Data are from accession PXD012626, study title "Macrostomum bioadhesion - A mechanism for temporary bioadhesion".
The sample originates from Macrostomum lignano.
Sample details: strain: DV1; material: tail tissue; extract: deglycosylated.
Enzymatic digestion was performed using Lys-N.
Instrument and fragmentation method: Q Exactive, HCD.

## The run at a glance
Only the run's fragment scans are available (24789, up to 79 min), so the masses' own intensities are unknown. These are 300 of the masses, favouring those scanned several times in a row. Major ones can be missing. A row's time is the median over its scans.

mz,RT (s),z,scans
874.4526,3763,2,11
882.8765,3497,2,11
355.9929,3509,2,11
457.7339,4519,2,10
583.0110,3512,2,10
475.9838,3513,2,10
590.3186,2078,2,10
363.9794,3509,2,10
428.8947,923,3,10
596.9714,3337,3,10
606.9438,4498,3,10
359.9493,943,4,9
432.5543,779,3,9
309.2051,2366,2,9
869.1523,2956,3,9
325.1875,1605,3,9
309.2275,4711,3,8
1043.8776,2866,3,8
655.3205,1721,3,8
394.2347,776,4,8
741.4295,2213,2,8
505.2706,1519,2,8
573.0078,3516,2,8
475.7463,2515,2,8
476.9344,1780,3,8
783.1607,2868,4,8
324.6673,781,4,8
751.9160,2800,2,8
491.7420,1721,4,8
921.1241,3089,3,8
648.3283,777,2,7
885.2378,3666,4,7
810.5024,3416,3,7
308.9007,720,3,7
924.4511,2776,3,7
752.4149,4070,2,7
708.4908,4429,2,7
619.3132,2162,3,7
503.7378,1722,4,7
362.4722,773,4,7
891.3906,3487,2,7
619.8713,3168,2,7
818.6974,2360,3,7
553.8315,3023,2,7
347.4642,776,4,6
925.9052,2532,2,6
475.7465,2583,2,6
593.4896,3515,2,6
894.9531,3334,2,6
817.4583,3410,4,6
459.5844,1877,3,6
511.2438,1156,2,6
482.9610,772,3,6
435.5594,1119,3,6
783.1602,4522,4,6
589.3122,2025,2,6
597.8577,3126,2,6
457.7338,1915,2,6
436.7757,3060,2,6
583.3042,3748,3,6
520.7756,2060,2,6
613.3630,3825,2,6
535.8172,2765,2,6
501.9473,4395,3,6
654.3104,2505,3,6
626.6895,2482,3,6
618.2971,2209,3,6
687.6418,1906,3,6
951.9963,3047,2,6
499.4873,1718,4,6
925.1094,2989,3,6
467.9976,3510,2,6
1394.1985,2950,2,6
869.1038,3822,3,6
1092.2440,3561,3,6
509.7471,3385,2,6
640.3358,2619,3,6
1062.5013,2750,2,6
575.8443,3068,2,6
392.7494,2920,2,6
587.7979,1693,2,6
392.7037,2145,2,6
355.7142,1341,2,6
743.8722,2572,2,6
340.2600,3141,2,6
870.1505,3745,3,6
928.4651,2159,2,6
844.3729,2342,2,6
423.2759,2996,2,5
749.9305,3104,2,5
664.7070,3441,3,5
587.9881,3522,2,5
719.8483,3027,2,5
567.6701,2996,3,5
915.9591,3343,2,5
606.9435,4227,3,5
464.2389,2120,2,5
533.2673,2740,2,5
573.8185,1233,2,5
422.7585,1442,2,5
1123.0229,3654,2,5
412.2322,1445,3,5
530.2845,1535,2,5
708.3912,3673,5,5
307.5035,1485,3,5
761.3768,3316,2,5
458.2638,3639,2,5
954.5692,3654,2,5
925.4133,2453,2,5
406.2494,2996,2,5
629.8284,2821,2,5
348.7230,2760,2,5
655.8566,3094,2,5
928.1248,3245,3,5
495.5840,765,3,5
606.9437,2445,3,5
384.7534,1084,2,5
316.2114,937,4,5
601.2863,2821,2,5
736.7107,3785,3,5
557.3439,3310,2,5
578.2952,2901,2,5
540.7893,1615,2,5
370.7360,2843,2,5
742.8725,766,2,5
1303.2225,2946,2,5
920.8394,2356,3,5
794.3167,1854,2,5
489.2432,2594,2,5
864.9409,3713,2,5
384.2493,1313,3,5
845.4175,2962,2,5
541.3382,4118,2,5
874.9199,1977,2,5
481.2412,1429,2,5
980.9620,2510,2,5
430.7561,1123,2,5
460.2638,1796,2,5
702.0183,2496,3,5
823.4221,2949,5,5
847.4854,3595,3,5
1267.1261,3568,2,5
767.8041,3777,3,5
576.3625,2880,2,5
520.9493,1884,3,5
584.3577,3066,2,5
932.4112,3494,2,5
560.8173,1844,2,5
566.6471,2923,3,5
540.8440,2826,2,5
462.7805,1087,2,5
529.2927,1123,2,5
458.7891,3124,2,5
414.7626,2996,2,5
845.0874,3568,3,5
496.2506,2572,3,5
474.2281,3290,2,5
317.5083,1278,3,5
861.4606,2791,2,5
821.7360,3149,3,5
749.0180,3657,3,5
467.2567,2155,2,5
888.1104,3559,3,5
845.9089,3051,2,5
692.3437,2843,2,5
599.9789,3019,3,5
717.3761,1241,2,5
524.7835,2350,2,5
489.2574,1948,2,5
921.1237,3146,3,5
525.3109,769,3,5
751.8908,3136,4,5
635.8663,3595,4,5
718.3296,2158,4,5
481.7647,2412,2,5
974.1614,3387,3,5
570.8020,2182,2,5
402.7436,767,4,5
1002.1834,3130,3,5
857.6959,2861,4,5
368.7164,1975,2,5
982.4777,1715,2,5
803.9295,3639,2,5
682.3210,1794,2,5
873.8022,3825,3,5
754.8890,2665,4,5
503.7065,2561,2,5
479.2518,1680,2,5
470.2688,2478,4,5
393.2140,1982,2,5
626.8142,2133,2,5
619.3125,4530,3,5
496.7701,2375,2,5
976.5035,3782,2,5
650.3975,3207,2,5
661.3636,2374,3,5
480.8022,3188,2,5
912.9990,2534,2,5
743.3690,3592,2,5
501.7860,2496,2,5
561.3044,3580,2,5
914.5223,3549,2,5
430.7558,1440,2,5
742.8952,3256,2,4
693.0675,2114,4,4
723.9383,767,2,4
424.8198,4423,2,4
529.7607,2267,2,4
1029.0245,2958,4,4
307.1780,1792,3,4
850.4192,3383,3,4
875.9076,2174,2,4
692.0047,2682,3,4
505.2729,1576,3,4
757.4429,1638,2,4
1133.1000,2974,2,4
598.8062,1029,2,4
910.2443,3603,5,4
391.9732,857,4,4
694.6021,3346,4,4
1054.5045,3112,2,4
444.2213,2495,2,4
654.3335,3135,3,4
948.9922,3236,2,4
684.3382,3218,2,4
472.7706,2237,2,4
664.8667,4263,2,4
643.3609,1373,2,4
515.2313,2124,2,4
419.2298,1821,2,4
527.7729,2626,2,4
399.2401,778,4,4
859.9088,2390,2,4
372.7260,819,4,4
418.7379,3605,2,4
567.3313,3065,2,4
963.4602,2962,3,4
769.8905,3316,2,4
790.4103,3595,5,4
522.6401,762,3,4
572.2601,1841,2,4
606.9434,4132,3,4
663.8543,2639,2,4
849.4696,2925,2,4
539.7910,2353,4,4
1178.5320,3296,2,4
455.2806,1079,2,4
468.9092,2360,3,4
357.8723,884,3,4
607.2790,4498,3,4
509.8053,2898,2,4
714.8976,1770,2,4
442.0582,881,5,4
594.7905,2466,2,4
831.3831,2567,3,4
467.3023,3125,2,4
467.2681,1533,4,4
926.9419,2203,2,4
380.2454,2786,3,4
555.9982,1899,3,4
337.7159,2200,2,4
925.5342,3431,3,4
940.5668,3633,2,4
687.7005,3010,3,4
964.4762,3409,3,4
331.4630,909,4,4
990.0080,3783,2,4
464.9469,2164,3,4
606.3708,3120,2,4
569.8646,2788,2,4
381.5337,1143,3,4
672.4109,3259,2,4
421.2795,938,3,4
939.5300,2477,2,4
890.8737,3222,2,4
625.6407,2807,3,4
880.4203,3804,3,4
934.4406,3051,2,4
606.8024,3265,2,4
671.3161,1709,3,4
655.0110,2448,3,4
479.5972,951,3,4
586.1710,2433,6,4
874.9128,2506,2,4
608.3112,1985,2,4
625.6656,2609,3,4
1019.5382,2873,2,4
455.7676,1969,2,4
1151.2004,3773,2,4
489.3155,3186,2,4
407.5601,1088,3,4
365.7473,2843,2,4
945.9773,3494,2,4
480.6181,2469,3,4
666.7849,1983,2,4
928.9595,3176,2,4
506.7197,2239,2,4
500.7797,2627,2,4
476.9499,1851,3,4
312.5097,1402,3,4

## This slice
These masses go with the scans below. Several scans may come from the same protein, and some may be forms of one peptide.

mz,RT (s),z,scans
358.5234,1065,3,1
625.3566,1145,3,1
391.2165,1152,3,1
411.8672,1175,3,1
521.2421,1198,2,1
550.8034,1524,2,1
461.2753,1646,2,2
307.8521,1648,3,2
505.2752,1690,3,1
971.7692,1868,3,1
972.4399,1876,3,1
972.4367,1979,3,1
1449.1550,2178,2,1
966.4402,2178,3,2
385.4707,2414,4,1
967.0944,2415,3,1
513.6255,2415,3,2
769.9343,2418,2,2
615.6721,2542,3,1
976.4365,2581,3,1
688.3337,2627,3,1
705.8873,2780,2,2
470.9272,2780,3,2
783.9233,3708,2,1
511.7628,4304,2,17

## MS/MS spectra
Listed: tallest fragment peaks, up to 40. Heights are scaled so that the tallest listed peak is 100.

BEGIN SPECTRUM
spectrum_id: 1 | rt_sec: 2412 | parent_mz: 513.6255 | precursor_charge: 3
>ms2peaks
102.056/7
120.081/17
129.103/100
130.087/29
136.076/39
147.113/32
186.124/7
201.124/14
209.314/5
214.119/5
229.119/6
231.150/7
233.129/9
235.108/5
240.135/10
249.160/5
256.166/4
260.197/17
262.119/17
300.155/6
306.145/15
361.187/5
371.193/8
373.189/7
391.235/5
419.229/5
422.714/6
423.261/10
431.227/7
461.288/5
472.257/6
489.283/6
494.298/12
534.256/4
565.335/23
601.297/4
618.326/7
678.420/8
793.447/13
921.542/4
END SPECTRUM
Best match: KFNVEKDIAAYIK, 99%
From: Dynein light chain (BOX15_Mlig023399g1, A0A267H8W3)
Annotation: {"147.113": "y1", "260.197": "y2", "423.261": "y3", "494.298": "y4", "565.335": "y5", "678.420": "y6", "793.447": "y7", "921.542": "y8", "489.283": "b4", "618.326": "b5", "431.227": "b7(2+)", "129.103": "y1-H2O", "130.087": "y1-NH3", "373.189": "b3-NH3", "472.257": "b4-NH3", "601.297": "b5-NH3", "422.714": "b7-NH3(2+)", "461.288": "a4", "186.124": "internal NV-CO", "201.124": "internal VE-CO", "214.119": "internal NV", "229.119": "internal VE", "235.108": "internal AY", "256.166": "internal IAA", "262.119": "internal FN", "300.155": "internal DIA", "306.145": "internal AAY", "361.187": "internal FNV", "371.193": "internal DIAA", "419.229": "internal IAAY", "102.056": "immonium E", "120.081": "immonium F", "136.076": "immonium Y"}

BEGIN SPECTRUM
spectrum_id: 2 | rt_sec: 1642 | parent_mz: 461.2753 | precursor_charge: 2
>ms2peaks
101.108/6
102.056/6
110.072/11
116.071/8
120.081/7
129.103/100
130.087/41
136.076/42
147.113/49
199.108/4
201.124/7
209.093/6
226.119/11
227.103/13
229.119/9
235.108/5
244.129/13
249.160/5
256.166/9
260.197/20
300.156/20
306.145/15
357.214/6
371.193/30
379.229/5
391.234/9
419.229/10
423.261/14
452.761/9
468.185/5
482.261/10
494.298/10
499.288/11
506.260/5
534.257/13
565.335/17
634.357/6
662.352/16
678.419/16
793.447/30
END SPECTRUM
Relative to scan 1, the neutral mass is about 617.32 Da lighter. The peaks in common include that scan's y1, y2, y3, y4, y5, y6 and y7.
Best match: KDIAAYIK, 99%
From: Dynein light chain (BOX15_Mlig023399g1, A0A267H8W3)
Annotation: {"147.113": "y1", "260.197": "y2", "423.261": "y3", "494.298": "y4", "565.335": "y5", "678.419": "y6", "793.447": "y7", "244.129": "b2", "357.214": "b3", "499.288": "b5", "662.352": "b6", "129.103": "y1-H2O", "130.087": "y1-NH3", "226.119": "b2-H2O", "227.103": "b2-NH3", "482.261": "b5-NH3", "101.108": "a1", "634.357": "a6", "452.761": "precursor-NH3(2+)", "201.124": "internal DI-CO", "229.119": "internal DI", "235.108": "internal AY", "256.166": "internal IAA", "300.156": "internal DIA", "306.145": "internal AAY", "371.193": "internal DIAA", "419.229": "internal IAAY", "136.076": "immonium Y"}

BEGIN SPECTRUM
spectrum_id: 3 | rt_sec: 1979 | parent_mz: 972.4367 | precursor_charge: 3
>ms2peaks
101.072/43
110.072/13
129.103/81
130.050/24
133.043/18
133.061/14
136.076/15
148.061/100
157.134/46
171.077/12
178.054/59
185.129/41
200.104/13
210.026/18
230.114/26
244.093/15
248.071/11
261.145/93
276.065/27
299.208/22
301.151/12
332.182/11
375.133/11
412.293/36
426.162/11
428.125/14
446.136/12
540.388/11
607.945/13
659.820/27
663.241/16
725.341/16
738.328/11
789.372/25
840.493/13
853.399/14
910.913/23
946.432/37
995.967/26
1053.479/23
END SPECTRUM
Best match: KAVIKNADM[Oxidation]SEDMQQDAVDC[Carbamidomethyl]STQALE at M+2, 75% or KAVIKNADMSEDM[Oxidation]QQDAVDC[Carbamidomethyl]STQALE at M+2, 10% or KAVIKNADM[Oxidation]SEDMQQDAVDC[Carbamidomethyl]STQ[Deamidated]ALE at M+1, 10%
From: Dynein light chain (BOX15_Mlig023399g1, A0A267H8W3)
Annotation for the leading candidate: {"148.061": "y1", "261.145": "y2", "332.182": "y3", "299.208": "b3", "412.293": "b4", "540.388": "b5", "840.493": "b8", "659.820": "b12(2+)", "725.341": "b13(2+)", "789.372": "b14(2+)", "853.399": "b15(2+)", "910.913": "b16(2+)", "946.432": "b17(2+)", "995.967": "b18(2+)", "1053.479": "b19(2+)", "130.050": "y1-H2O", "157.134": "internal AL-CO", "185.129": "internal AL", "200.104": "internal QA", "230.114": "internal TQ", "244.093": "internal QD", "248.071": "internal C[Carbamidomethyl]S", "276.065": "internal DC[Carbamidomethyl]", "301.151": "internal TQA", "375.133": "internal DMQ", "101.072": "immonium Q", "133.043": "immonium C(cam)"}

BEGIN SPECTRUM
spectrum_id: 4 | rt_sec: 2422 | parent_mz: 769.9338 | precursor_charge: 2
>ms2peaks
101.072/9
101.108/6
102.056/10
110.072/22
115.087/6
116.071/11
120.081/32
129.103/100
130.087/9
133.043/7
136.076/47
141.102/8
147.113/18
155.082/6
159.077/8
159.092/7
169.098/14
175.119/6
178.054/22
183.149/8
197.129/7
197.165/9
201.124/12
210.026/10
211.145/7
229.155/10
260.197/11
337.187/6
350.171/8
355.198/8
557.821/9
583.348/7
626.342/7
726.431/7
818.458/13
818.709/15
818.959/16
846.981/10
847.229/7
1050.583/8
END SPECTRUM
Best match: KFNVEKDIAAYIK, 90%
From: Dynein light chain (BOX15_Mlig023399g1, A0A267H8W3)
Annotation: {"147.113": "y1", "260.197": "y2", "1050.583": "y9", "129.103": "y1-H2O", "130.087": "y1-NH3", "101.108": "a1", "102.056": "immonium E", "120.081": "immonium F", "136.076": "immonium Y"}

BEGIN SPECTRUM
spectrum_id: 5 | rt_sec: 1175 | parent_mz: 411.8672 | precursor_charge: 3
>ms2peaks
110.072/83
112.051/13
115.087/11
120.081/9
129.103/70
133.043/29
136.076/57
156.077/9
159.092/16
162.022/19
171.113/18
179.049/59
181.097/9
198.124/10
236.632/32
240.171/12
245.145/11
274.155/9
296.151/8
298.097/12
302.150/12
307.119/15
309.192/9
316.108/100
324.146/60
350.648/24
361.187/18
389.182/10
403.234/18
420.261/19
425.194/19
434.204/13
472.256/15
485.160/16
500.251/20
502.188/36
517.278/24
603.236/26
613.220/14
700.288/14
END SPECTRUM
Best match: KKYNPTWHC[Carbamidomethyl], 99%
From: Dynein light chain (BOX15_Mlig023399g1, A0A267H8W3)
Annotation: {"179.049": "y1", "316.108": "y2", "502.188": "y3", "603.236": "y4", "700.288": "y5", "350.648": "y5(2+)", "129.103": "b2(2+)", "420.261": "b3", "298.097": "y2-H2O", "240.171": "b2-NH3", "403.234": "b3-NH3", "517.278": "b4-NH3", "296.151": "internal WH-CO", "324.146": "internal WH", "425.194": "internal TWH", "110.072": "immonium H", "133.043": "immonium C(cam)", "136.076": "immonium Y", "159.092": "immonium W"}

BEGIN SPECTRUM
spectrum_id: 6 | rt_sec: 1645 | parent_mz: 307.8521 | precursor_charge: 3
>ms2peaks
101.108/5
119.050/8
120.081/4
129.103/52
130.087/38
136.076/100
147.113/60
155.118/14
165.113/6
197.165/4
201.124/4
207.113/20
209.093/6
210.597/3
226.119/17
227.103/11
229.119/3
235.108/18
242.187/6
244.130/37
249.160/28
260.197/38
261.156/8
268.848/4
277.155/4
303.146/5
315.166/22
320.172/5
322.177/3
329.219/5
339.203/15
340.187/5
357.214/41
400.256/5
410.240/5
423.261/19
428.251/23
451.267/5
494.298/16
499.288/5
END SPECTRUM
Same neutral mass as scan 2, in a different charge state and at about the same time. Recurring here: that scan's b2, b3, b5, y1, y2, y3 and y4.
Best match: KDIAAYIK, 99%
From: Dynein light chain (BOX15_Mlig023399g1, A0A267H8W3)
Annotation: {"147.113": "y1", "260.197": "y2", "423.261": "y3", "494.298": "y4", "244.130": "b2", "357.214": "b3", "428.251": "b4", "499.288": "b5", "129.103": "y1-H2O", "130.087": "y1-NH3", "242.187": "y2-H2O", "226.119": "b2-H2O", "227.103": "b2-NH3", "339.203": "b3-H2O", "340.187": "b3-NH3", "410.240": "b4-H2O", "101.108": "a1", "329.219": "a3", "400.256": "a4", "201.124": "internal DI-CO", "207.113": "internal AY-CO", "229.119": "internal DI", "235.108": "internal AY", "249.160": "internal YI-CO", "277.155": "internal YI", "136.076": "immonium Y"}

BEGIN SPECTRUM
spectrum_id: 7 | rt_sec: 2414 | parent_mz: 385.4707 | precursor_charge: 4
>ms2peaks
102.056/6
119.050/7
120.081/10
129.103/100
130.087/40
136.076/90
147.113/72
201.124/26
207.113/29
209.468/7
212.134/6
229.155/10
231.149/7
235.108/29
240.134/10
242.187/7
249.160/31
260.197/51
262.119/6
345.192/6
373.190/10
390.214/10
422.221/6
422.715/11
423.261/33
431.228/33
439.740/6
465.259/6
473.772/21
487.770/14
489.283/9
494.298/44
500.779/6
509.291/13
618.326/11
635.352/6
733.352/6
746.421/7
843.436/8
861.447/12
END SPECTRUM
The same neutral mass as scan 1, in a different charge state and at about the same time. Shared peaks include that scan's b4, b5, b7(2+), y1, y2, y3 and y4.
Best match: KFNVEKDIAAYIK, 99%
From: Dynein light chain (BOX15_Mlig023399g1, A0A267H8W3)
Annotation: {"147.113": "y1", "260.197": "y2", "423.261": "y3", "212.134": "y3(2+)", "494.298": "y4", "390.214": "b3", "489.283": "b4", "618.326": "b5", "746.421": "b6", "861.447": "b7", "431.228": "b7(2+)", "487.770": "b8(2+)", "129.103": "y1-H2O", "130.087": "y1-NH3", "242.187": "y2-H2O", "373.190": "b3-NH3", "843.436": "b7-H2O", "422.221": "b7-H2O(2+)", "422.715": "b7-NH3(2+)", "207.113": "internal AY-CO", "235.108": "internal AY", "262.119": "internal FN", "102.056": "immonium E", "120.081": "immonium F", "136.076": "immonium Y"}

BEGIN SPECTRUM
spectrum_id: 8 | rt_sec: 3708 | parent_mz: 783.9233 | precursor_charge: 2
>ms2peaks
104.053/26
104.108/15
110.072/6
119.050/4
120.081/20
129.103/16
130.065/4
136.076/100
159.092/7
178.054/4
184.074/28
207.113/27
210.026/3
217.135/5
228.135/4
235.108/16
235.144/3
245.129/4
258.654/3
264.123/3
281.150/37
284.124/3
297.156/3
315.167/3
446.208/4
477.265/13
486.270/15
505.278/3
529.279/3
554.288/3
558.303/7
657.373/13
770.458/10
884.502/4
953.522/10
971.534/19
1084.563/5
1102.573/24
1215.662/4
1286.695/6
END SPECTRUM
Best match: KAWTAVINSMIAYV, 99%
From: C-CAP/cofactor C-like domain-containing protein (BOX15_Mlig009264g1, A0A267GS73)
Annotation: {"281.150": "y2", "558.303": "b5", "657.373": "b6", "770.458": "b7", "884.502": "b8", "971.534": "b9", "486.270": "b9(2+)", "1102.573": "b10", "1215.662": "b11", "1286.695": "b12", "953.522": "b9-H2O", "477.265": "b9-H2O(2+)", "1084.563": "b10-H2O", "207.113": "internal AY-CO", "228.135": "internal IN", "235.108": "internal AY", "297.156": "internal INS-H2O", "315.167": "internal INS", "446.208": "internal INSM", "104.053": "immonium M", "136.076": "immonium Y", "159.092": "immonium W"}

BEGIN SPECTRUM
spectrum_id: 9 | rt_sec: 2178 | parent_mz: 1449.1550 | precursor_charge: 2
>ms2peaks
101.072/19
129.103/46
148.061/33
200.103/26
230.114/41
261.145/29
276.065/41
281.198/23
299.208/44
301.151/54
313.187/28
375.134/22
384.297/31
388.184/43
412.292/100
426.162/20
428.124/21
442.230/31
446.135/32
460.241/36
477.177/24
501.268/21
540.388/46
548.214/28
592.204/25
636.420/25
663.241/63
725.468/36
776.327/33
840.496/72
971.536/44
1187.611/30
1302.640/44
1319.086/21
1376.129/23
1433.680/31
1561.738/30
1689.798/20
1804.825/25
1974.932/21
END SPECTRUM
Best match: KAVIKNADMSEDMQQDAVDC[Carbamidomethyl]STQALE, 99%
From: Dynein light chain (BOX15_Mlig023399g1, A0A267H8W3)
Annotation: {"148.061": "y1", "261.145": "y2", "460.241": "y4", "299.208": "b3", "412.292": "b4", "540.388": "b5", "725.468": "b7", "840.496": "b8", "971.536": "b9", "1187.611": "b11", "1302.640": "b12", "1433.680": "b13", "1561.738": "b14", "1689.798": "b15", "1804.825": "b16", "1974.932": "b18", "1319.086": "b24(2+)", "442.230": "y4-H2O", "281.198": "b3-H2O", "636.420": "b6-H2O", "384.297": "a4", "200.103": "internal QA", "230.114": "internal TQ", "276.065": "internal DC[Carbamidomethyl]", "301.151": "internal TQA", "313.187": "internal QAL", "375.134": "internal DMQ", "388.184": "internal STQA", "477.177": "internal C[Carbamidomethyl]STQ", "101.072": "immonium Q"}

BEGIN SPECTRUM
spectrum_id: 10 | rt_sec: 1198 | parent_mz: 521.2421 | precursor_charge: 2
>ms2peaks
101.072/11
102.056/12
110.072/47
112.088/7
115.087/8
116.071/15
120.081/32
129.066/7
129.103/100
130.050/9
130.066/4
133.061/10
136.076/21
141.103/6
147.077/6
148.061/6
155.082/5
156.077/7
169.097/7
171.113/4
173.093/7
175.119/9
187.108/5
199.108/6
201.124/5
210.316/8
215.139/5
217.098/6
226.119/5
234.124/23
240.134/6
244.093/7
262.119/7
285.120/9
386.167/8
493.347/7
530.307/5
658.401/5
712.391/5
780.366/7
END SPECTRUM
Best match: unidentified

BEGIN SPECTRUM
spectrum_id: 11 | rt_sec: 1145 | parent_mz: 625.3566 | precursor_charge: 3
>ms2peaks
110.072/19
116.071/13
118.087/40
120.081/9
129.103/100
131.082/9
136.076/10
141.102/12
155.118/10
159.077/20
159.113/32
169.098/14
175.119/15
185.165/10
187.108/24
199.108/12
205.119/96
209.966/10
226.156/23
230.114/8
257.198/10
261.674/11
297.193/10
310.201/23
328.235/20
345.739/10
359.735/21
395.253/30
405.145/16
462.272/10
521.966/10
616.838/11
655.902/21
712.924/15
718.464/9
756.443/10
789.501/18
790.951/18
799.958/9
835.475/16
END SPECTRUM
Best match: KKAPPPVAPKPGAANSSASV, 99%
From: C-CAP/cofactor C-like domain-containing protein (BOX15_Mlig009264g1, A0A267GS73)
Annotation: {"118.087": "y1", "205.119": "y2", "257.198": "b2", "129.103": "b2(2+)", "328.235": "b3", "261.674": "b5(2+)", "310.201": "b6(2+)", "718.464": "b7", "359.735": "b7(2+)", "789.501": "b8", "395.253": "b8(2+)", "655.902": "b14(2+)", "712.924": "b15(2+)", "756.443": "b16(2+)", "799.958": "b17(2+)", "835.475": "b18(2+)", "187.108": "y2-H2O", "790.951": "b17-H2O(2+)", "131.082": "internal SA-CO", "141.102": "internal AP-CO", "159.077": "internal SA", "169.098": "internal AP", "226.156": "internal PK", "297.193": "internal KAP", "462.272": "internal PPPVA"}

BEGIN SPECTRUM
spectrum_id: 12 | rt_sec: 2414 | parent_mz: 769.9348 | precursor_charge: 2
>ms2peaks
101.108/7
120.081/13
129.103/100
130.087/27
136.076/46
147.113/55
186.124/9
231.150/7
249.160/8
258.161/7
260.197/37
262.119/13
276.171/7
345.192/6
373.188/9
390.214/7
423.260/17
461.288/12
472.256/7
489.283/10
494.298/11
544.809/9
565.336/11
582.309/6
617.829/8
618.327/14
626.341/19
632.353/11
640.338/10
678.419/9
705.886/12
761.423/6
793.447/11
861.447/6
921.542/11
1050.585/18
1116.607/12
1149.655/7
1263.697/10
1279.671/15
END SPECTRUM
Same neutral mass as scan 1, in a different charge state and at about the same time. The peaks in common include that scan's y1, y2, y3, y4, y5, y6, y7 and y8.
Best match: KFNVEKDIAAYIK, 99%
From: Dynein light chain (BOX15_Mlig023399g1, A0A267H8W3)
Annotation: {"147.113": "y1", "260.197": "y2", "423.260": "y3", "494.298": "y4", "565.336": "y5", "678.419": "y6", "793.447": "y7", "921.542": "y8", "1050.585": "y9", "1149.655": "y10", "1263.697": "y11", "632.353": "y11(2+)", "705.886": "y12(2+)", "276.171": "b2", "390.214": "b3", "489.283": "b4", "618.327": "b5", "861.447": "b7", "1116.607": "b10", "1279.671": "b11", "640.338": "b11(2+)", "129.103": "y1-H2O", "130.087": "y1-NH3", "258.161": "b2-H2O", "373.188": "b3-NH3", "472.256": "b4-NH3", "101.108": "a1", "461.288": "a4", "761.423": "precursor-NH3(2+)", "262.119": "internal FN", "120.081": "immonium F", "136.076": "immonium Y"}

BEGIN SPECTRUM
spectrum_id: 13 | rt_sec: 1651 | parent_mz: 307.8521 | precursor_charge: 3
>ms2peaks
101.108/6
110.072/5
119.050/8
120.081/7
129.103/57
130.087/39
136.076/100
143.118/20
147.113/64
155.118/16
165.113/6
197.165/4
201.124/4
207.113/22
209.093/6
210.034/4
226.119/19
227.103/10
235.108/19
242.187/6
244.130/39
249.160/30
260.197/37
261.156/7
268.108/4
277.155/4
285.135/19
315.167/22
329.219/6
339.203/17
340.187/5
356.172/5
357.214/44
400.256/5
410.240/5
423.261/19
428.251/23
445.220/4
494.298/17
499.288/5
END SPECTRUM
The same precursor as scan 6 and at about the same time. Shared peaks include scan 6's b2, b3, b4, b5, y1, y2, y3 and y4.
Best match: KDIAAYIK, 99%
From: Dynein light chain (BOX15_Mlig023399g1, A0A267H8W3)
Annotation: {"147.113": "y1", "260.197": "y2", "423.261": "y3", "494.298": "y4", "244.130": "b2", "357.214": "b3", "428.251": "b4", "499.288": "b5", "129.103": "y1-H2O", "130.087": "y1-NH3", "242.187": "y2-H2O", "226.119": "b2-H2O", "227.103": "b2-NH3", "339.203": "b3-H2O", "340.187": "b3-NH3", "410.240": "b4-H2O", "101.108": "a1", "329.219": "a3", "400.256": "a4", "207.113": "internal AY-CO", "235.108": "internal AY", "249.160": "internal YI-CO", "277.155": "internal YI", "136.076": "immonium Y"}

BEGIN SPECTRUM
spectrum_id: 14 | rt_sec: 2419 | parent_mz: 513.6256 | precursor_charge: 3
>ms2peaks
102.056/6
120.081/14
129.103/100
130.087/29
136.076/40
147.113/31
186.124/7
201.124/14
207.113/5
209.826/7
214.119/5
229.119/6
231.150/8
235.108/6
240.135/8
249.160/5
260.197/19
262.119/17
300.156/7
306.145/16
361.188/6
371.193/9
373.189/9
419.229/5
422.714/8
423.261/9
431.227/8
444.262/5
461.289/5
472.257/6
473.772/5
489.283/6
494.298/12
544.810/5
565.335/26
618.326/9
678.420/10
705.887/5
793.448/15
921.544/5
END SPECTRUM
Same neutral mass as scan 12, at another charge and at about the same time. The peaks in common include scan 12's y2, y3, y4, y5, y6, y7, y8 and y12(2+).
Best match: KFNVEKDIAAYIK, 99%
From: Dynein light chain (BOX15_Mlig023399g1, A0A267H8W3)
Annotation: {"147.113": "y1", "260.197": "y2", "423.261": "y3", "494.298": "y4", "565.335": "y5", "678.420": "y6", "793.448": "y7", "921.544": "y8", "705.887": "y12(2+)", "489.283": "b4", "618.326": "b5", "431.227": "b7(2+)", "129.103": "y1-H2O", "130.087": "y1-NH3", "373.189": "b3-NH3", "472.257": "b4-NH3", "422.714": "b7-NH3(2+)", "461.289": "a4", "186.124": "internal NV-CO", "201.124": "internal VE-CO", "207.113": "internal AY-CO", "214.119": "internal NV", "229.119": "internal VE", "235.108": "internal AY", "262.119": "internal FN", "300.156": "internal DIA", "306.145": "internal AAY", "361.188": "internal FNV", "371.193": "internal DIAA", "419.229": "internal IAAY", "102.056": "immonium E", "120.081": "immonium F", "136.076": "immonium Y"}

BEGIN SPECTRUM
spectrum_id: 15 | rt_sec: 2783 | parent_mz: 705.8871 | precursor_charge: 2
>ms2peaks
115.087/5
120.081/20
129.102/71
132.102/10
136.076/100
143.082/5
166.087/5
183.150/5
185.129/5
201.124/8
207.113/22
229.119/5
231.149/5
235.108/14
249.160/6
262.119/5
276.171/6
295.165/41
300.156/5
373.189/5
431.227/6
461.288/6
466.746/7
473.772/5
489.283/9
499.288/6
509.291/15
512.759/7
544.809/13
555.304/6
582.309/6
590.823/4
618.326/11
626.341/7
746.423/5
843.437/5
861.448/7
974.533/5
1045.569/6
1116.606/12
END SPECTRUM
Against scan 7, the neutral mass is about 128.09 Da lighter. The peaks in common include that scan's b4, b5, b6, b7 and b7(2+). Moved by the same mass: that scan's y2 to 132.102 (y1 here), y3 to 295.165 (y2 here).
Best match: KFNVEKDIAAYI, 99%
From: Dynein light chain (BOX15_Mlig023399g1, A0A267H8W3)
Annotation: {"132.102": "y1", "295.165": "y2", "276.171": "b2", "489.283": "b4", "618.326": "b5", "746.423": "b6", "861.448": "b7", "431.227": "b7(2+)", "974.533": "b8", "1045.569": "b9", "1116.606": "b10", "373.189": "b3-NH3", "843.437": "b7-H2O", "461.288": "a4", "115.087": "internal AA-CO", "143.082": "internal AA", "185.129": "internal IA", "201.124": "internal VE-CO", "207.113": "internal AY-CO", "229.119": "internal VE", "235.108": "internal AY", "262.119": "internal FN", "300.156": "internal DIA", "120.081": "immonium F", "136.076": "immonium Y"}

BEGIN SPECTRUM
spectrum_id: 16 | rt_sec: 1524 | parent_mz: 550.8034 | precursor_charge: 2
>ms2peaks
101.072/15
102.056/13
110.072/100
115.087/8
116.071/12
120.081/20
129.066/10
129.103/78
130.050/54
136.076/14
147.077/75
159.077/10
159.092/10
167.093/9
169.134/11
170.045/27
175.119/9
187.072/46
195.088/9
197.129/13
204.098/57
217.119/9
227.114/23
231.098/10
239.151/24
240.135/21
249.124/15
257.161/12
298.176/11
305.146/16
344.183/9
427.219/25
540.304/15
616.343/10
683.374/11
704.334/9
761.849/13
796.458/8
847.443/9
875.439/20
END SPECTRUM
Best match: KQPVTELTGQ, 99%
From: C-CAP/cofactor C-like domain-containing protein (BOX15_Mlig009264g1, A0A267GS73)
Annotation: {"147.077": "y1", "204.098": "y2", "305.146": "y3", "257.161": "b2", "683.374": "b6", "796.458": "b7", "129.066": "y1-H2O", "130.050": "y1-NH3", "187.072": "y2-NH3", "239.151": "b2-H2O", "240.135": "b2-NH3", "298.176": "internal PVT", "344.183": "internal TEL", "427.219": "internal PVTE", "540.304": "internal PVTEL", "101.072": "immonium Q", "102.056": "immonium E"}

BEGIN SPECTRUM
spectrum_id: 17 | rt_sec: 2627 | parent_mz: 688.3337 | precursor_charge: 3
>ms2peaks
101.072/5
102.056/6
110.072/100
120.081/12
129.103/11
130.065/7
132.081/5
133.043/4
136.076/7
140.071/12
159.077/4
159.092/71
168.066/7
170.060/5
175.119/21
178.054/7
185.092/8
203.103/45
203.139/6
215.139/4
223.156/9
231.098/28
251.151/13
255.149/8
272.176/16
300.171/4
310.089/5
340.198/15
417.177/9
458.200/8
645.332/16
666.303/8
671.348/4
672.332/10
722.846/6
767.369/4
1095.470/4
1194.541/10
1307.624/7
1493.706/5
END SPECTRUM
Best match: no reliable match

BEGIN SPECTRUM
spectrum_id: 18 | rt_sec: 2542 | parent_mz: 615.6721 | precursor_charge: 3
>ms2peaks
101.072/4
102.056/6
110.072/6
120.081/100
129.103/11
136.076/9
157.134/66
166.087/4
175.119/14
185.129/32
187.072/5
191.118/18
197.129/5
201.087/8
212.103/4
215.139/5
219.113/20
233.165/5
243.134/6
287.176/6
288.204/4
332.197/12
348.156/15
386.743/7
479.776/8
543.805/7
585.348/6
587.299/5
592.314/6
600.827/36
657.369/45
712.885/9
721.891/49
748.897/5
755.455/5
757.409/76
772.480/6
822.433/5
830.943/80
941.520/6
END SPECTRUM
Best match: ALFAEINQGEGITGRLR, 99%
From: C-CAP/cofactor C-like domain-containing protein (BOX15_Mlig009264g1, A0A267GS73)
Annotation: {"175.119": "y1", "288.204": "y2", "772.480": "y7", "386.743": "y7(2+)", "479.776": "y9(2+)", "543.805": "y10(2+)", "600.827": "y11(2+)", "657.369": "y12(2+)", "721.891": "y13(2+)", "757.409": "y14(2+)", "830.943": "y15(2+)", "185.129": "b2", "332.197": "b3", "585.348": "y5-NH3", "755.455": "y7-NH3", "941.520": "y9-NH3", "592.314": "y11-NH3(2+)", "712.885": "y13-H2O(2+)", "748.897": "y14-NH3(2+)", "822.433": "y15-NH3(2+)", "157.134": "a2", "187.072": "internal GE", "191.118": "internal FA-CO", "197.129": "internal IT-H2O", "201.087": "internal AE", "215.139": "internal IT", "219.113": "internal FA", "243.134": "internal EI", "348.156": "internal FAE", "101.072": "immonium Q", "102.056": "immonium E", "120.081": "immonium F"}

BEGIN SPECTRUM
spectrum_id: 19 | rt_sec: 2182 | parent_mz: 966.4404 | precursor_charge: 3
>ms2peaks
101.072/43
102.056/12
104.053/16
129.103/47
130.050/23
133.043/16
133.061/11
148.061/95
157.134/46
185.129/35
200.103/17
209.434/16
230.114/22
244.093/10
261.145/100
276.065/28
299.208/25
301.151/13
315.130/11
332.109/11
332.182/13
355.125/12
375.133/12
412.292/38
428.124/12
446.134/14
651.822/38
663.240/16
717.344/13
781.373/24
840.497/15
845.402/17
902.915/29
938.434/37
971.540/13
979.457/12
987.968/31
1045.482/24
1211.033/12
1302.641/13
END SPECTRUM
Same neutral mass as scan 9, at another charge and at about the same time. Shared peaks include scan 9's b3, b4, b8, b9, b12, y1 and y2.
Best match: KAVIKNADMSEDMQQDAVDC[Carbamidomethyl]STQALE, 99%
From: Dynein light chain (BOX15_Mlig023399g1, A0A267H8W3)
Annotation: {"148.061": "y1", "261.145": "y2", "332.182": "y3", "299.208": "b3", "412.292": "b4", "840.497": "b8", "971.540": "b9", "1302.641": "b12", "651.822": "b12(2+)", "717.344": "b13(2+)", "781.373": "b14(2+)", "845.402": "b15(2+)", "902.915": "b16(2+)", "938.434": "b17(2+)", "987.968": "b18(2+)", "1045.482": "b19(2+)", "130.050": "y1-H2O", "979.457": "b18-NH3(2+)", "1211.033": "b22-NH3(2+)", "157.134": "internal AL-CO", "185.129": "internal AL", "200.103": "internal QA", "230.114": "internal TQ", "244.093": "internal QD", "276.065": "internal DC[Carbamidomethyl]", "301.151": "internal TQA", "315.130": "internal QDA", "332.109": "internal SED", "375.133": "internal DMQ", "101.072": "immonium Q", "102.056": "immonium E", "104.053": "immonium M", "133.043": "immonium C(cam)"}

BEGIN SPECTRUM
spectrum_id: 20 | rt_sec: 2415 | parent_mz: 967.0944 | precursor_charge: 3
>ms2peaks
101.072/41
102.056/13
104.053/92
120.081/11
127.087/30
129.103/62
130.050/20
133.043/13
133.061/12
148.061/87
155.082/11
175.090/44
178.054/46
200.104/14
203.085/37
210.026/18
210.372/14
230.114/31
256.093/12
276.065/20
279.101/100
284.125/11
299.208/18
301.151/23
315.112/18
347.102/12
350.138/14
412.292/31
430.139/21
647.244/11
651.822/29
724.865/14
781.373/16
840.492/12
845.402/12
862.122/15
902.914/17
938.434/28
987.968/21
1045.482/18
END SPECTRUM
Best match: KAVIKNADMSEDMQQDAVDC[Carbamidomethyl]ATQAME, 99%
From: a variant or close relative of Dynein light chain (BOX15_Mlig023399g1, A0A267H8W3)
Annotation: {"148.061": "y1", "279.101": "y2", "350.138": "y3", "299.208": "b3", "412.292": "b4", "840.492": "b8", "651.822": "b12(2+)", "781.373": "b14(2+)", "845.402": "b15(2+)", "902.914": "b16(2+)", "938.434": "b17(2+)", "987.968": "b18(2+)", "1045.482": "b19(2+)", "130.050": "y1-H2O", "175.090": "internal AM-CO", "200.104": "internal QA", "203.085": "internal AM", "230.114": "internal TQ", "276.065": "internal DC[Carbamidomethyl]", "301.151": "internal ATQ", "347.102": "internal DC[Carbamidomethyl]A", "101.072": "immonium Q", "102.056": "immonium E", "104.053": "immonium M", "133.043": "immonium C(cam)"}

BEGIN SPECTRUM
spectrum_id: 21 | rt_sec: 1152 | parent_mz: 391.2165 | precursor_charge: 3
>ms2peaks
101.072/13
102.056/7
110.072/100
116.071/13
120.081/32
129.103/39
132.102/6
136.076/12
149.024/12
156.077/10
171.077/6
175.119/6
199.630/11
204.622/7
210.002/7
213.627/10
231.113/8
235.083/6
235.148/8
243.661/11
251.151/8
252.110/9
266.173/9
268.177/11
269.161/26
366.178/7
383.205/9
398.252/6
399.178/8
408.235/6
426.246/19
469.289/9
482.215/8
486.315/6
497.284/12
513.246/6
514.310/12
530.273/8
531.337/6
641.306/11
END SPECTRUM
Best match: KRASAQFNHL, 99%
From: C-CAP/cofactor C-like domain-containing protein (BOX15_Mlig009264g1, A0A267GS73)
Annotation: {"132.102": "y1", "269.161": "y2", "383.205": "y3", "530.273": "y4", "514.310": "b5", "251.151": "y2-H2O", "366.178": "y3-NH3", "513.246": "y4-NH3", "641.306": "y5-NH3", "268.177": "b2-NH3", "426.246": "b4-NH3", "213.627": "b4-NH3(2+)", "497.284": "b5-NH3", "486.315": "a5", "252.110": "internal NH", "399.178": "internal FNH", "101.072": "immonium Q", "110.072": "immonium H", "120.081": "immonium F"}

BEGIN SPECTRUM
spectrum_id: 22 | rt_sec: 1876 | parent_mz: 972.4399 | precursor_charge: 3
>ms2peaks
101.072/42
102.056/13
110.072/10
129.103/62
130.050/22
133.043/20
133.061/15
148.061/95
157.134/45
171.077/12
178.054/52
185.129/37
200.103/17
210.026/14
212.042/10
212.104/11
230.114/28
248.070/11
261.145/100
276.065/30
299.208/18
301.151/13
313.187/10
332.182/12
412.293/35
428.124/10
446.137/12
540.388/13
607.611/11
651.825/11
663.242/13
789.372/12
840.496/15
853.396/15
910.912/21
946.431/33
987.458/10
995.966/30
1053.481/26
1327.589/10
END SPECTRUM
Best match: KAVIKNADMSEDM[Oxidation]QQDAVDC[Carbamidomethyl]STQALE at M+2, 85% or KAVIKNADM[Oxidation]SEDMQQDAVDC[Carbamidomethyl]STQALE at M+2, 10%
From: Dynein light chain (BOX15_Mlig023399g1, A0A267H8W3)
Annotation for the leading candidate: {"148.061": "y1", "261.145": "y2", "332.182": "y3", "299.208": "b3", "412.293": "b4", "540.388": "b5", "840.496": "b8", "651.825": "b12(2+)", "789.372": "b14(2+)", "853.396": "b15(2+)", "910.912": "b16(2+)", "946.431": "b17(2+)", "995.966": "b18(2+)", "1053.481": "b19(2+)", "130.050": "y1-H2O", "987.458": "b18-NH3(2+)", "157.134": "internal AL-CO", "185.129": "internal AL", "200.103": "internal QA", "212.104": "internal TQ-H2O", "230.114": "internal TQ", "248.070": "internal C[Carbamidomethyl]S", "276.065": "internal DC[Carbamidomethyl]", "301.151": "internal TQA", "313.187": "internal QAL", "101.072": "immonium Q", "102.056": "immonium E", "133.043": "immonium C(cam)"}

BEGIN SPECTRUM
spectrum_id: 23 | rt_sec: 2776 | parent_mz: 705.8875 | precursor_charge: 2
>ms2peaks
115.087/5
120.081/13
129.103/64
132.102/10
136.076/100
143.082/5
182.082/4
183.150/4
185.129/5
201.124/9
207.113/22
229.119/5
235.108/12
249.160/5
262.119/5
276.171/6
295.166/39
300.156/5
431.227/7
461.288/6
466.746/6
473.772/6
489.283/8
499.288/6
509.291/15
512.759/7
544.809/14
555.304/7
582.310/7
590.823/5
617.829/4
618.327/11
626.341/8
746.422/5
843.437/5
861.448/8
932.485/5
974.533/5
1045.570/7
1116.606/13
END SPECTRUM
The same precursor as scan 15 and at about the same time. Shared peaks include that scan's b6, b7, b7(2+), b8, b9, b10, y1 and y2.
Best match: KFNVEKDIAAYI, 99%
From: Dynein light chain (BOX15_Mlig023399g1, A0A267H8W3)
Annotation: {"132.102": "y1", "295.166": "y2", "276.171": "b2", "489.283": "b4", "618.327": "b5", "746.422": "b6", "861.448": "b7", "431.227": "b7(2+)", "974.533": "b8", "1045.570": "b9", "1116.606": "b10", "843.437": "b7-H2O", "461.288": "a4", "115.087": "internal AA-CO", "143.082": "internal AA", "185.129": "internal IA", "201.124": "internal VE-CO", "207.113": "internal AY-CO", "229.119": "internal VE", "235.108": "internal AY", "262.119": "internal FN", "300.156": "internal DIA", "120.081": "immonium F", "136.076": "immonium Y"}

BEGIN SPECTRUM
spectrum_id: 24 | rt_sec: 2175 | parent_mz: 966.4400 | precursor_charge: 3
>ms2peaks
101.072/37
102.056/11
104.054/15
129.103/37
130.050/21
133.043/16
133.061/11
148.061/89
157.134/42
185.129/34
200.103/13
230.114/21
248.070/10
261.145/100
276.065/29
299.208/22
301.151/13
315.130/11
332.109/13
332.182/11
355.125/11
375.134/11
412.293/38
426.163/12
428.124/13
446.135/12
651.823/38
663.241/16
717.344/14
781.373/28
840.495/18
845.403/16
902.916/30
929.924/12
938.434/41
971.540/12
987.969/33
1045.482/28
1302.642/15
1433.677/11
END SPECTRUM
Same precursor as scan 19 and at about the same time. The peaks in common include that scan's b15(2+), b16(2+), b17(2+), b18(2+), b19(2+), y1, y2 and y3.
Best match: KAVIKNADMSEDMQQDAVDC[Carbamidomethyl]STQALE, 99%
From: Dynein light chain (BOX15_Mlig023399g1, A0A267H8W3)
Annotation: {"148.061": "y1", "261.145": "y2", "332.182": "y3", "299.208": "b3", "412.293": "b4", "840.495": "b8", "971.540": "b9", "1302.642": "b12", "651.823": "b12(2+)", "1433.677": "b13", "717.344": "b13(2+)", "781.373": "b14(2+)", "845.403": "b15(2+)", "902.916": "b16(2+)", "938.434": "b17(2+)", "987.969": "b18(2+)", "1045.482": "b19(2+)", "130.050": "y1-H2O", "929.924": "b17-NH3(2+)", "157.134": "internal AL-CO", "185.129": "internal AL", "200.103": "internal QA", "230.114": "internal TQ", "248.070": "internal C[Carbamidomethyl]S", "276.065": "internal DC[Carbamidomethyl]", "301.151": "internal TQA", "315.130": "internal QDA", "332.109": "internal SED", "375.134": "internal DMQ", "101.072": "immonium Q", "102.056": "immonium E", "104.054": "immonium M", "133.043": "immonium C(cam)"}

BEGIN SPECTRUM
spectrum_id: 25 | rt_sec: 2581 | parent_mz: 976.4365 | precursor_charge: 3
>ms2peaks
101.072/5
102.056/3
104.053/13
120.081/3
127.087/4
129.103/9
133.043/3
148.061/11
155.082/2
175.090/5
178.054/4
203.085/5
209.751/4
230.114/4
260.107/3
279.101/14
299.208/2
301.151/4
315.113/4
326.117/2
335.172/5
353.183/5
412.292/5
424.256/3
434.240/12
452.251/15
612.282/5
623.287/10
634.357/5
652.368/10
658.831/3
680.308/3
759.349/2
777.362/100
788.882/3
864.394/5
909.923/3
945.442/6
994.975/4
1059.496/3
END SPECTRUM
Best match: KAVIKNADMSEEMQQDAVEC[Carbamidomethyl]ATQAME, 90%
From: a variant or close relative of Dynein light chain (BOX15_Mlig023399g1, A0A267H8W3)
Annotation: {"148.061": "y1", "279.101": "y2", "299.208": "b3", "412.292": "b4", "658.831": "b12(2+)", "909.923": "b16(2+)", "945.442": "b17(2+)", "994.975": "b18(2+)", "1059.496": "b19(2+)", "301.151": "internal ATQ", "101.072": "immonium Q", "102.056": "immonium E", "104.053": "immonium M", "133.043": "immonium C(cam)"}

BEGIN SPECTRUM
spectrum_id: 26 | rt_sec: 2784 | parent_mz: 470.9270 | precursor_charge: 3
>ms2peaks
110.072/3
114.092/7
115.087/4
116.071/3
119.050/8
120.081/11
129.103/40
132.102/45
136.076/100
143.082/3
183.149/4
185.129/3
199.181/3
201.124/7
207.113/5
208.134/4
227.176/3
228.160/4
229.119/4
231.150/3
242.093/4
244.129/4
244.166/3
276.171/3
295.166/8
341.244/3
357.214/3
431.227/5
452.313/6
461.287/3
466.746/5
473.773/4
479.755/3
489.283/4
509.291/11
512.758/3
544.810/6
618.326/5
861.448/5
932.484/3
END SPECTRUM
Same neutral mass as scan 15, at another charge and at about the same time. Shared peaks include that scan's b2, b4, b5, b7, b7(2+), y1 and y2.
Best match: KFNVEKDIAAYI, 95%
From: Dynein light chain (BOX15_Mlig023399g1, A0A267H8W3)
Annotation: {"132.102": "y1", "295.166": "y2", "276.171": "b2", "489.283": "b4", "618.326": "b5", "861.448": "b7", "431.227": "b7(2+)", "114.092": "y1-H2O", "461.287": "a4", "115.087": "internal AA-CO", "143.082": "internal AA", "185.129": "internal IA", "201.124": "internal VE-CO", "229.119": "internal VE", "244.129": "internal KD", "357.214": "internal VEK", "120.081": "immonium F", "136.076": "immonium Y"}

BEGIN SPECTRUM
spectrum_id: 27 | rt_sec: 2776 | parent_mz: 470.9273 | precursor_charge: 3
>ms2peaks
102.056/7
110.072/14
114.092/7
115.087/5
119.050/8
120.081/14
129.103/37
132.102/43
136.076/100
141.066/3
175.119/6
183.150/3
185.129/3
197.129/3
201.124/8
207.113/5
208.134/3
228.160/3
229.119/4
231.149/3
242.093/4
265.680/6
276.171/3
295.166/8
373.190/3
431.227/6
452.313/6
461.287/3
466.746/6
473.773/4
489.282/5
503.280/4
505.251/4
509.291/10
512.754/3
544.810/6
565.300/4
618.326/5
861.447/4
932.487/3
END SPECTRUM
The same neutral mass as scan 23, in a different charge state and at about the same time. Shared peaks include scan 23's b2, b4, b5, b7, b7(2+), y1 and y2.
Best match: KFNVEKDIAAYI, 95%
From: Dynein light chain (BOX15_Mlig023399g1, A0A267H8W3)
Annotation: {"132.102": "y1", "295.166": "y2", "276.171": "b2", "489.282": "b4", "618.326": "b5", "861.447": "b7", "431.227": "b7(2+)", "114.092": "y1-H2O", "373.190": "b3-NH3", "461.287": "a4", "185.129": "internal IA", "201.124": "internal VE-CO", "229.119": "internal VE", "102.056": "immonium E", "120.081": "immonium F", "136.076": "immonium Y"}

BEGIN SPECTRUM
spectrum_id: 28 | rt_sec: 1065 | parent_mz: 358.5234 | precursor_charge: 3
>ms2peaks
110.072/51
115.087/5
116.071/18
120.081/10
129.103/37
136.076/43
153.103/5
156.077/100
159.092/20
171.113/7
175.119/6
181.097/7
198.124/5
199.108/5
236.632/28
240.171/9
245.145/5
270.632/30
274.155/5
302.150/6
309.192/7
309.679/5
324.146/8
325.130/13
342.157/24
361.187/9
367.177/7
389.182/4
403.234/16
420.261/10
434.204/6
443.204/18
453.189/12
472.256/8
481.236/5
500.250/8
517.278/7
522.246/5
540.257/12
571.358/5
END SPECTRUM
Relative to scan 5, the neutral mass is about 160.03 Da lighter. The peaks in common include that scan's b2(2+) and b3. Moved by the same mass, divided by the ion's charge: that scan's y2 to 156.077 (y1 here), y3 to 342.157 (y2 here), y4 to 443.204 (y3 here), y5 to 540.257 (y4 here), y5(2+) to 270.632 (y4(2+) here).
Best match: KKYNPTWH, 99%
From: Dynein light chain (BOX15_Mlig023399g1, A0A267H8W3)
Annotation: {"156.077": "y1", "342.157": "y2", "443.204": "y3", "540.257": "y4", "270.632": "y4(2+)", "129.103": "b2(2+)", "420.261": "b3", "324.146": "y2-H2O", "522.246": "y4-H2O", "240.171": "b2-NH3", "403.234": "b3-NH3", "517.278": "b4-NH3", "171.113": "internal PT-CO", "181.097": "internal PT-H2O", "199.108": "internal PT", "110.072": "immonium H", "136.076": "immonium Y", "159.092": "immonium W"}

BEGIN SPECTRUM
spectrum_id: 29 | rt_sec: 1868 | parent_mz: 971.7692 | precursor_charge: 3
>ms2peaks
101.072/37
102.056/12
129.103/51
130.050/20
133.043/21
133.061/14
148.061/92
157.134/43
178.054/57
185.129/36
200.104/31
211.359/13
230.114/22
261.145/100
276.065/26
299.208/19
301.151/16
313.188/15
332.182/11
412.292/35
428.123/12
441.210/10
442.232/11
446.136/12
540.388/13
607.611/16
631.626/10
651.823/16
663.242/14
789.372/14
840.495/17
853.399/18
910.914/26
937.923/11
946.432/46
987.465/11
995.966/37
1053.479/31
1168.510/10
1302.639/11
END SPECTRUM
Compared with scan 19, this peptide measures about 15.99 Da heavier. Recurring here: that scan's b3, b4, b8, b12, b12(2+), y1, y2 and y3. Shifted by that mass, divided by the ion's charge: scan 19's b14(2+) to 789.372, b15(2+) to 853.399, b16(2+) to 910.914, b17(2+) to 946.432, b18(2+) to 995.966.
Best match: KAVIKNADMSEDM[Oxidation]QQDAVDC[Carbamidomethyl]STQALE, 98%
From: Dynein light chain (BOX15_Mlig023399g1, A0A267H8W3)
Annotation: {"148.061": "y1", "261.145": "y2", "332.182": "y3", "299.208": "b3", "412.292": "b4", "540.388": "b5", "840.495": "b8", "1302.639": "b12", "651.823": "b12(2+)", "789.372": "b14(2+)", "853.399": "b15(2+)", "910.914": "b16(2+)", "946.432": "b17(2+)", "995.966": "b18(2+)", "1053.479": "b19(2+)", "130.050": "y1-H2O", "442.232": "y4-H2O", "937.923": "b17-NH3(2+)", "157.134": "internal AL-CO", "185.129": "internal AL", "200.104": "internal QA", "230.114": "internal TQ", "276.065": "internal DC[Carbamidomethyl]", "301.151": "internal TQA", "313.188": "internal QAL", "101.072": "immonium Q", "102.056": "immonium E", "133.043": "immonium C(cam)"}

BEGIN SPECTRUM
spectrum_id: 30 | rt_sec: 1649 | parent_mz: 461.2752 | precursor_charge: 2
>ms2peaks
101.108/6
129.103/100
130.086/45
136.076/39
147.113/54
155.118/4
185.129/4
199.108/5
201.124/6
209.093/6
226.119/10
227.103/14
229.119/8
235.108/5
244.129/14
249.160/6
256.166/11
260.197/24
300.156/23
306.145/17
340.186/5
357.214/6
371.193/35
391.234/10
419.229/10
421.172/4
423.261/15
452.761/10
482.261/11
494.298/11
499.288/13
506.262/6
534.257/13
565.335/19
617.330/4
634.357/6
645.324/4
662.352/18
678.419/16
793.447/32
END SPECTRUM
The same precursor as scan 2 and at about the same time. Shared peaks include scan 2's b6, y1, y2, y3, y4, y5, y6 and y7.
Best match: KDIAAYIK, 99%
From: Dynein light chain (BOX15_Mlig023399g1, A0A267H8W3)
Annotation: {"147.113": "y1", "260.197": "y2", "423.261": "y3", "494.298": "y4", "565.335": "y5", "678.419": "y6", "793.447": "y7", "244.129": "b2", "357.214": "b3", "499.288": "b5", "662.352": "b6", "129.103": "y1-H2O", "130.086": "y1-NH3", "226.119": "b2-H2O", "227.103": "b2-NH3", "340.186": "b3-NH3", "482.261": "b5-NH3", "645.324": "b6-NH3", "101.108": "a1", "634.357": "a6", "452.761": "precursor-NH3(2+)", "185.129": "internal IA", "201.124": "internal DI-CO", "229.119": "internal DI", "235.108": "internal AY", "256.166": "internal IAA", "300.156": "internal DIA", "306.145": "internal AAY", "371.193": "internal DIAA", "419.229": "internal IAAY", "136.076": "immonium Y"}

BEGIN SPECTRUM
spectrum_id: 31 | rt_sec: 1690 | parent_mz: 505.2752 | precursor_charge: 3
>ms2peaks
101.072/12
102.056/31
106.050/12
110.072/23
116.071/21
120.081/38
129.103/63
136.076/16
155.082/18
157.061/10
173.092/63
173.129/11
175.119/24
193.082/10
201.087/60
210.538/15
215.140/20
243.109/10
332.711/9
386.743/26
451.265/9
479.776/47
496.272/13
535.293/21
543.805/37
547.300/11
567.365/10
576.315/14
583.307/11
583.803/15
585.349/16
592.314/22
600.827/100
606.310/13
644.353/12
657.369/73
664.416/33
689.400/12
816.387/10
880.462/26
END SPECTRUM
Relative to scan 18, the neutral mass is about 331.19 Da lighter. The peaks in common include scan 18's y1, y7(2+), y9(2+), y10(2+), y11(2+) and y12(2+).
Best match: AEINQGEGITGRLR, 99%
From: C-CAP/cofactor C-like domain-containing protein (BOX15_Mlig009264g1, A0A267GS73)
Annotation: {"175.119": "y1", "386.743": "y7(2+)", "451.265": "y8(2+)", "479.776": "y9(2+)", "543.805": "y10(2+)", "600.827": "y11(2+)", "657.369": "y12(2+)", "201.087": "b2", "585.349": "y5-NH3", "535.293": "y10-NH3(2+)", "592.314": "y11-NH3(2+)", "173.092": "a2", "215.140": "internal IT", "243.109": "internal NQ", "101.072": "immonium Q", "102.056": "immonium E"}

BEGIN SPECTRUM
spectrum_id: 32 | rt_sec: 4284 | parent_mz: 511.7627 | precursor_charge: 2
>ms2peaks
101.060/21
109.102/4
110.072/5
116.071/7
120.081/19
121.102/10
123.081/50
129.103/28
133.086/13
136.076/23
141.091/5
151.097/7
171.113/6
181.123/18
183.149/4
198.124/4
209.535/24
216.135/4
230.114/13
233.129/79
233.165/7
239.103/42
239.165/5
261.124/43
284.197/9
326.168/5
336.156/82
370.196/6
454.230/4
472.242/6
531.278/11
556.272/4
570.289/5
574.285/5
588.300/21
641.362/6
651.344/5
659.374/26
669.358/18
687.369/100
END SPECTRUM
Best match: unassigned

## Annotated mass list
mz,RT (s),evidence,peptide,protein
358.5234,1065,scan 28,KKYNPTWH,Dynein light chain (A0A267H8W3)
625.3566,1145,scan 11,KKAPPPVAPKPGAANSSASV,C-CAP/cofactor C-like domain-containing protein (A0A267GS73)
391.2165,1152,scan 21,KRASAQFNHL,C-CAP/cofactor C-like domain-containing protein (A0A267GS73)
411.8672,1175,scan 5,KKYNPTWHC[Carbamidomethyl],Dynein light chain (A0A267H8W3)
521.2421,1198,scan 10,unknown,-
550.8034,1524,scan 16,KQPVTELTGQ,C-CAP/cofactor C-like domain-containing protein (A0A267GS73)
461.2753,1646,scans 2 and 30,KDIAAYIK,Dynein light chain (A0A267H8W3)
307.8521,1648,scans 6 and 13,KDIAAYIK,Dynein light chain (A0A267H8W3)
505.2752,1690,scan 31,AEINQGEGITGRLR,C-CAP/cofactor C-like domain-containing protein (A0A267GS73)
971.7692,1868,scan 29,KAVIKNADMSEDM[Oxidation]QQDAVDC[Carbamidomethyl]STQALE,Dynein light chain (A0A267H8W3)
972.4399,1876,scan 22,KAVIKNADMSEDM[Oxidation]QQDAVDC[Carbamidomethyl]STQALE at M+2 (site uncertain),Dynein light chain (A0A267H8W3)
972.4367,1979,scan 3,KAVIKNADM[Oxidation]SEDMQQDAVDC[Carbamidomethyl]STQALE at M+2 (modification uncertain),Dynein light chain (A0A267H8W3)
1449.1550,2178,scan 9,KAVIKNADMSEDMQQDAVDC[Carbamidomethyl]STQALE,Dynein light chain (A0A267H8W3)
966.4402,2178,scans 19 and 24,KAVIKNADMSEDMQQDAVDC[Carbamidomethyl]STQALE,Dynein light chain (A0A267H8W3)
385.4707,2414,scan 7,KFNVEKDIAAYIK,Dynein light chain (A0A267H8W3)
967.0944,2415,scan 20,KAVIKNADMSEDMQQDAVDC[Carbamidomethyl]ATQAME,a variant or close relative of Dynein light chain (A0A267H8W3)
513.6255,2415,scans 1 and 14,KFNVEKDIAAYIK,Dynein light chain (A0A267H8W3)
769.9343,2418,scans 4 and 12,KFNVEKDIAAYIK,Dynein light chain (A0A267H8W3)
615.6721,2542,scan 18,ALFAEINQGEGITGRLR,C-CAP/cofactor C-like domain-containing protein (A0A267GS73)
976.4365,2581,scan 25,KAVIKNADMSEEMQQDAVEC[Carbamidomethyl]ATQAME,a variant or close relative of Dynein light chain (A0A267H8W3)
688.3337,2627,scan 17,unknown,-
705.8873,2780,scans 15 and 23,KFNVEKDIAAYI,Dynein light chain (A0A267H8W3)
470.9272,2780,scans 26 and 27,KFNVEKDIAAYI,Dynein light chain (A0A267H8W3)
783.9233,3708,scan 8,KAWTAVINSMIAYV,C-CAP/cofactor C-like domain-containing protein (A0A267GS73)
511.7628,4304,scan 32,unknown,-

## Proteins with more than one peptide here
- Scans 1, 2, 3, 4, 5, 6, 7, 9, 12, 13, 14, 15, 19, 20, 22, 23, 24, 25, 26, 27, 28, 29 and 30: 8 peptides of Dynein light chain (BOX15_Mlig023399g1, A0A267H8W3) or of its close relatives.
- Scans 8, 11, 16, 18, 21 and 31: 6 peptides of C-CAP/cofactor C-like domain-containing protein (BOX15_Mlig009264g1, A0A267GS73). These scans cover residues 114-123, 179-192, 467-483, 501-520 and 528-537 of its 685 residues.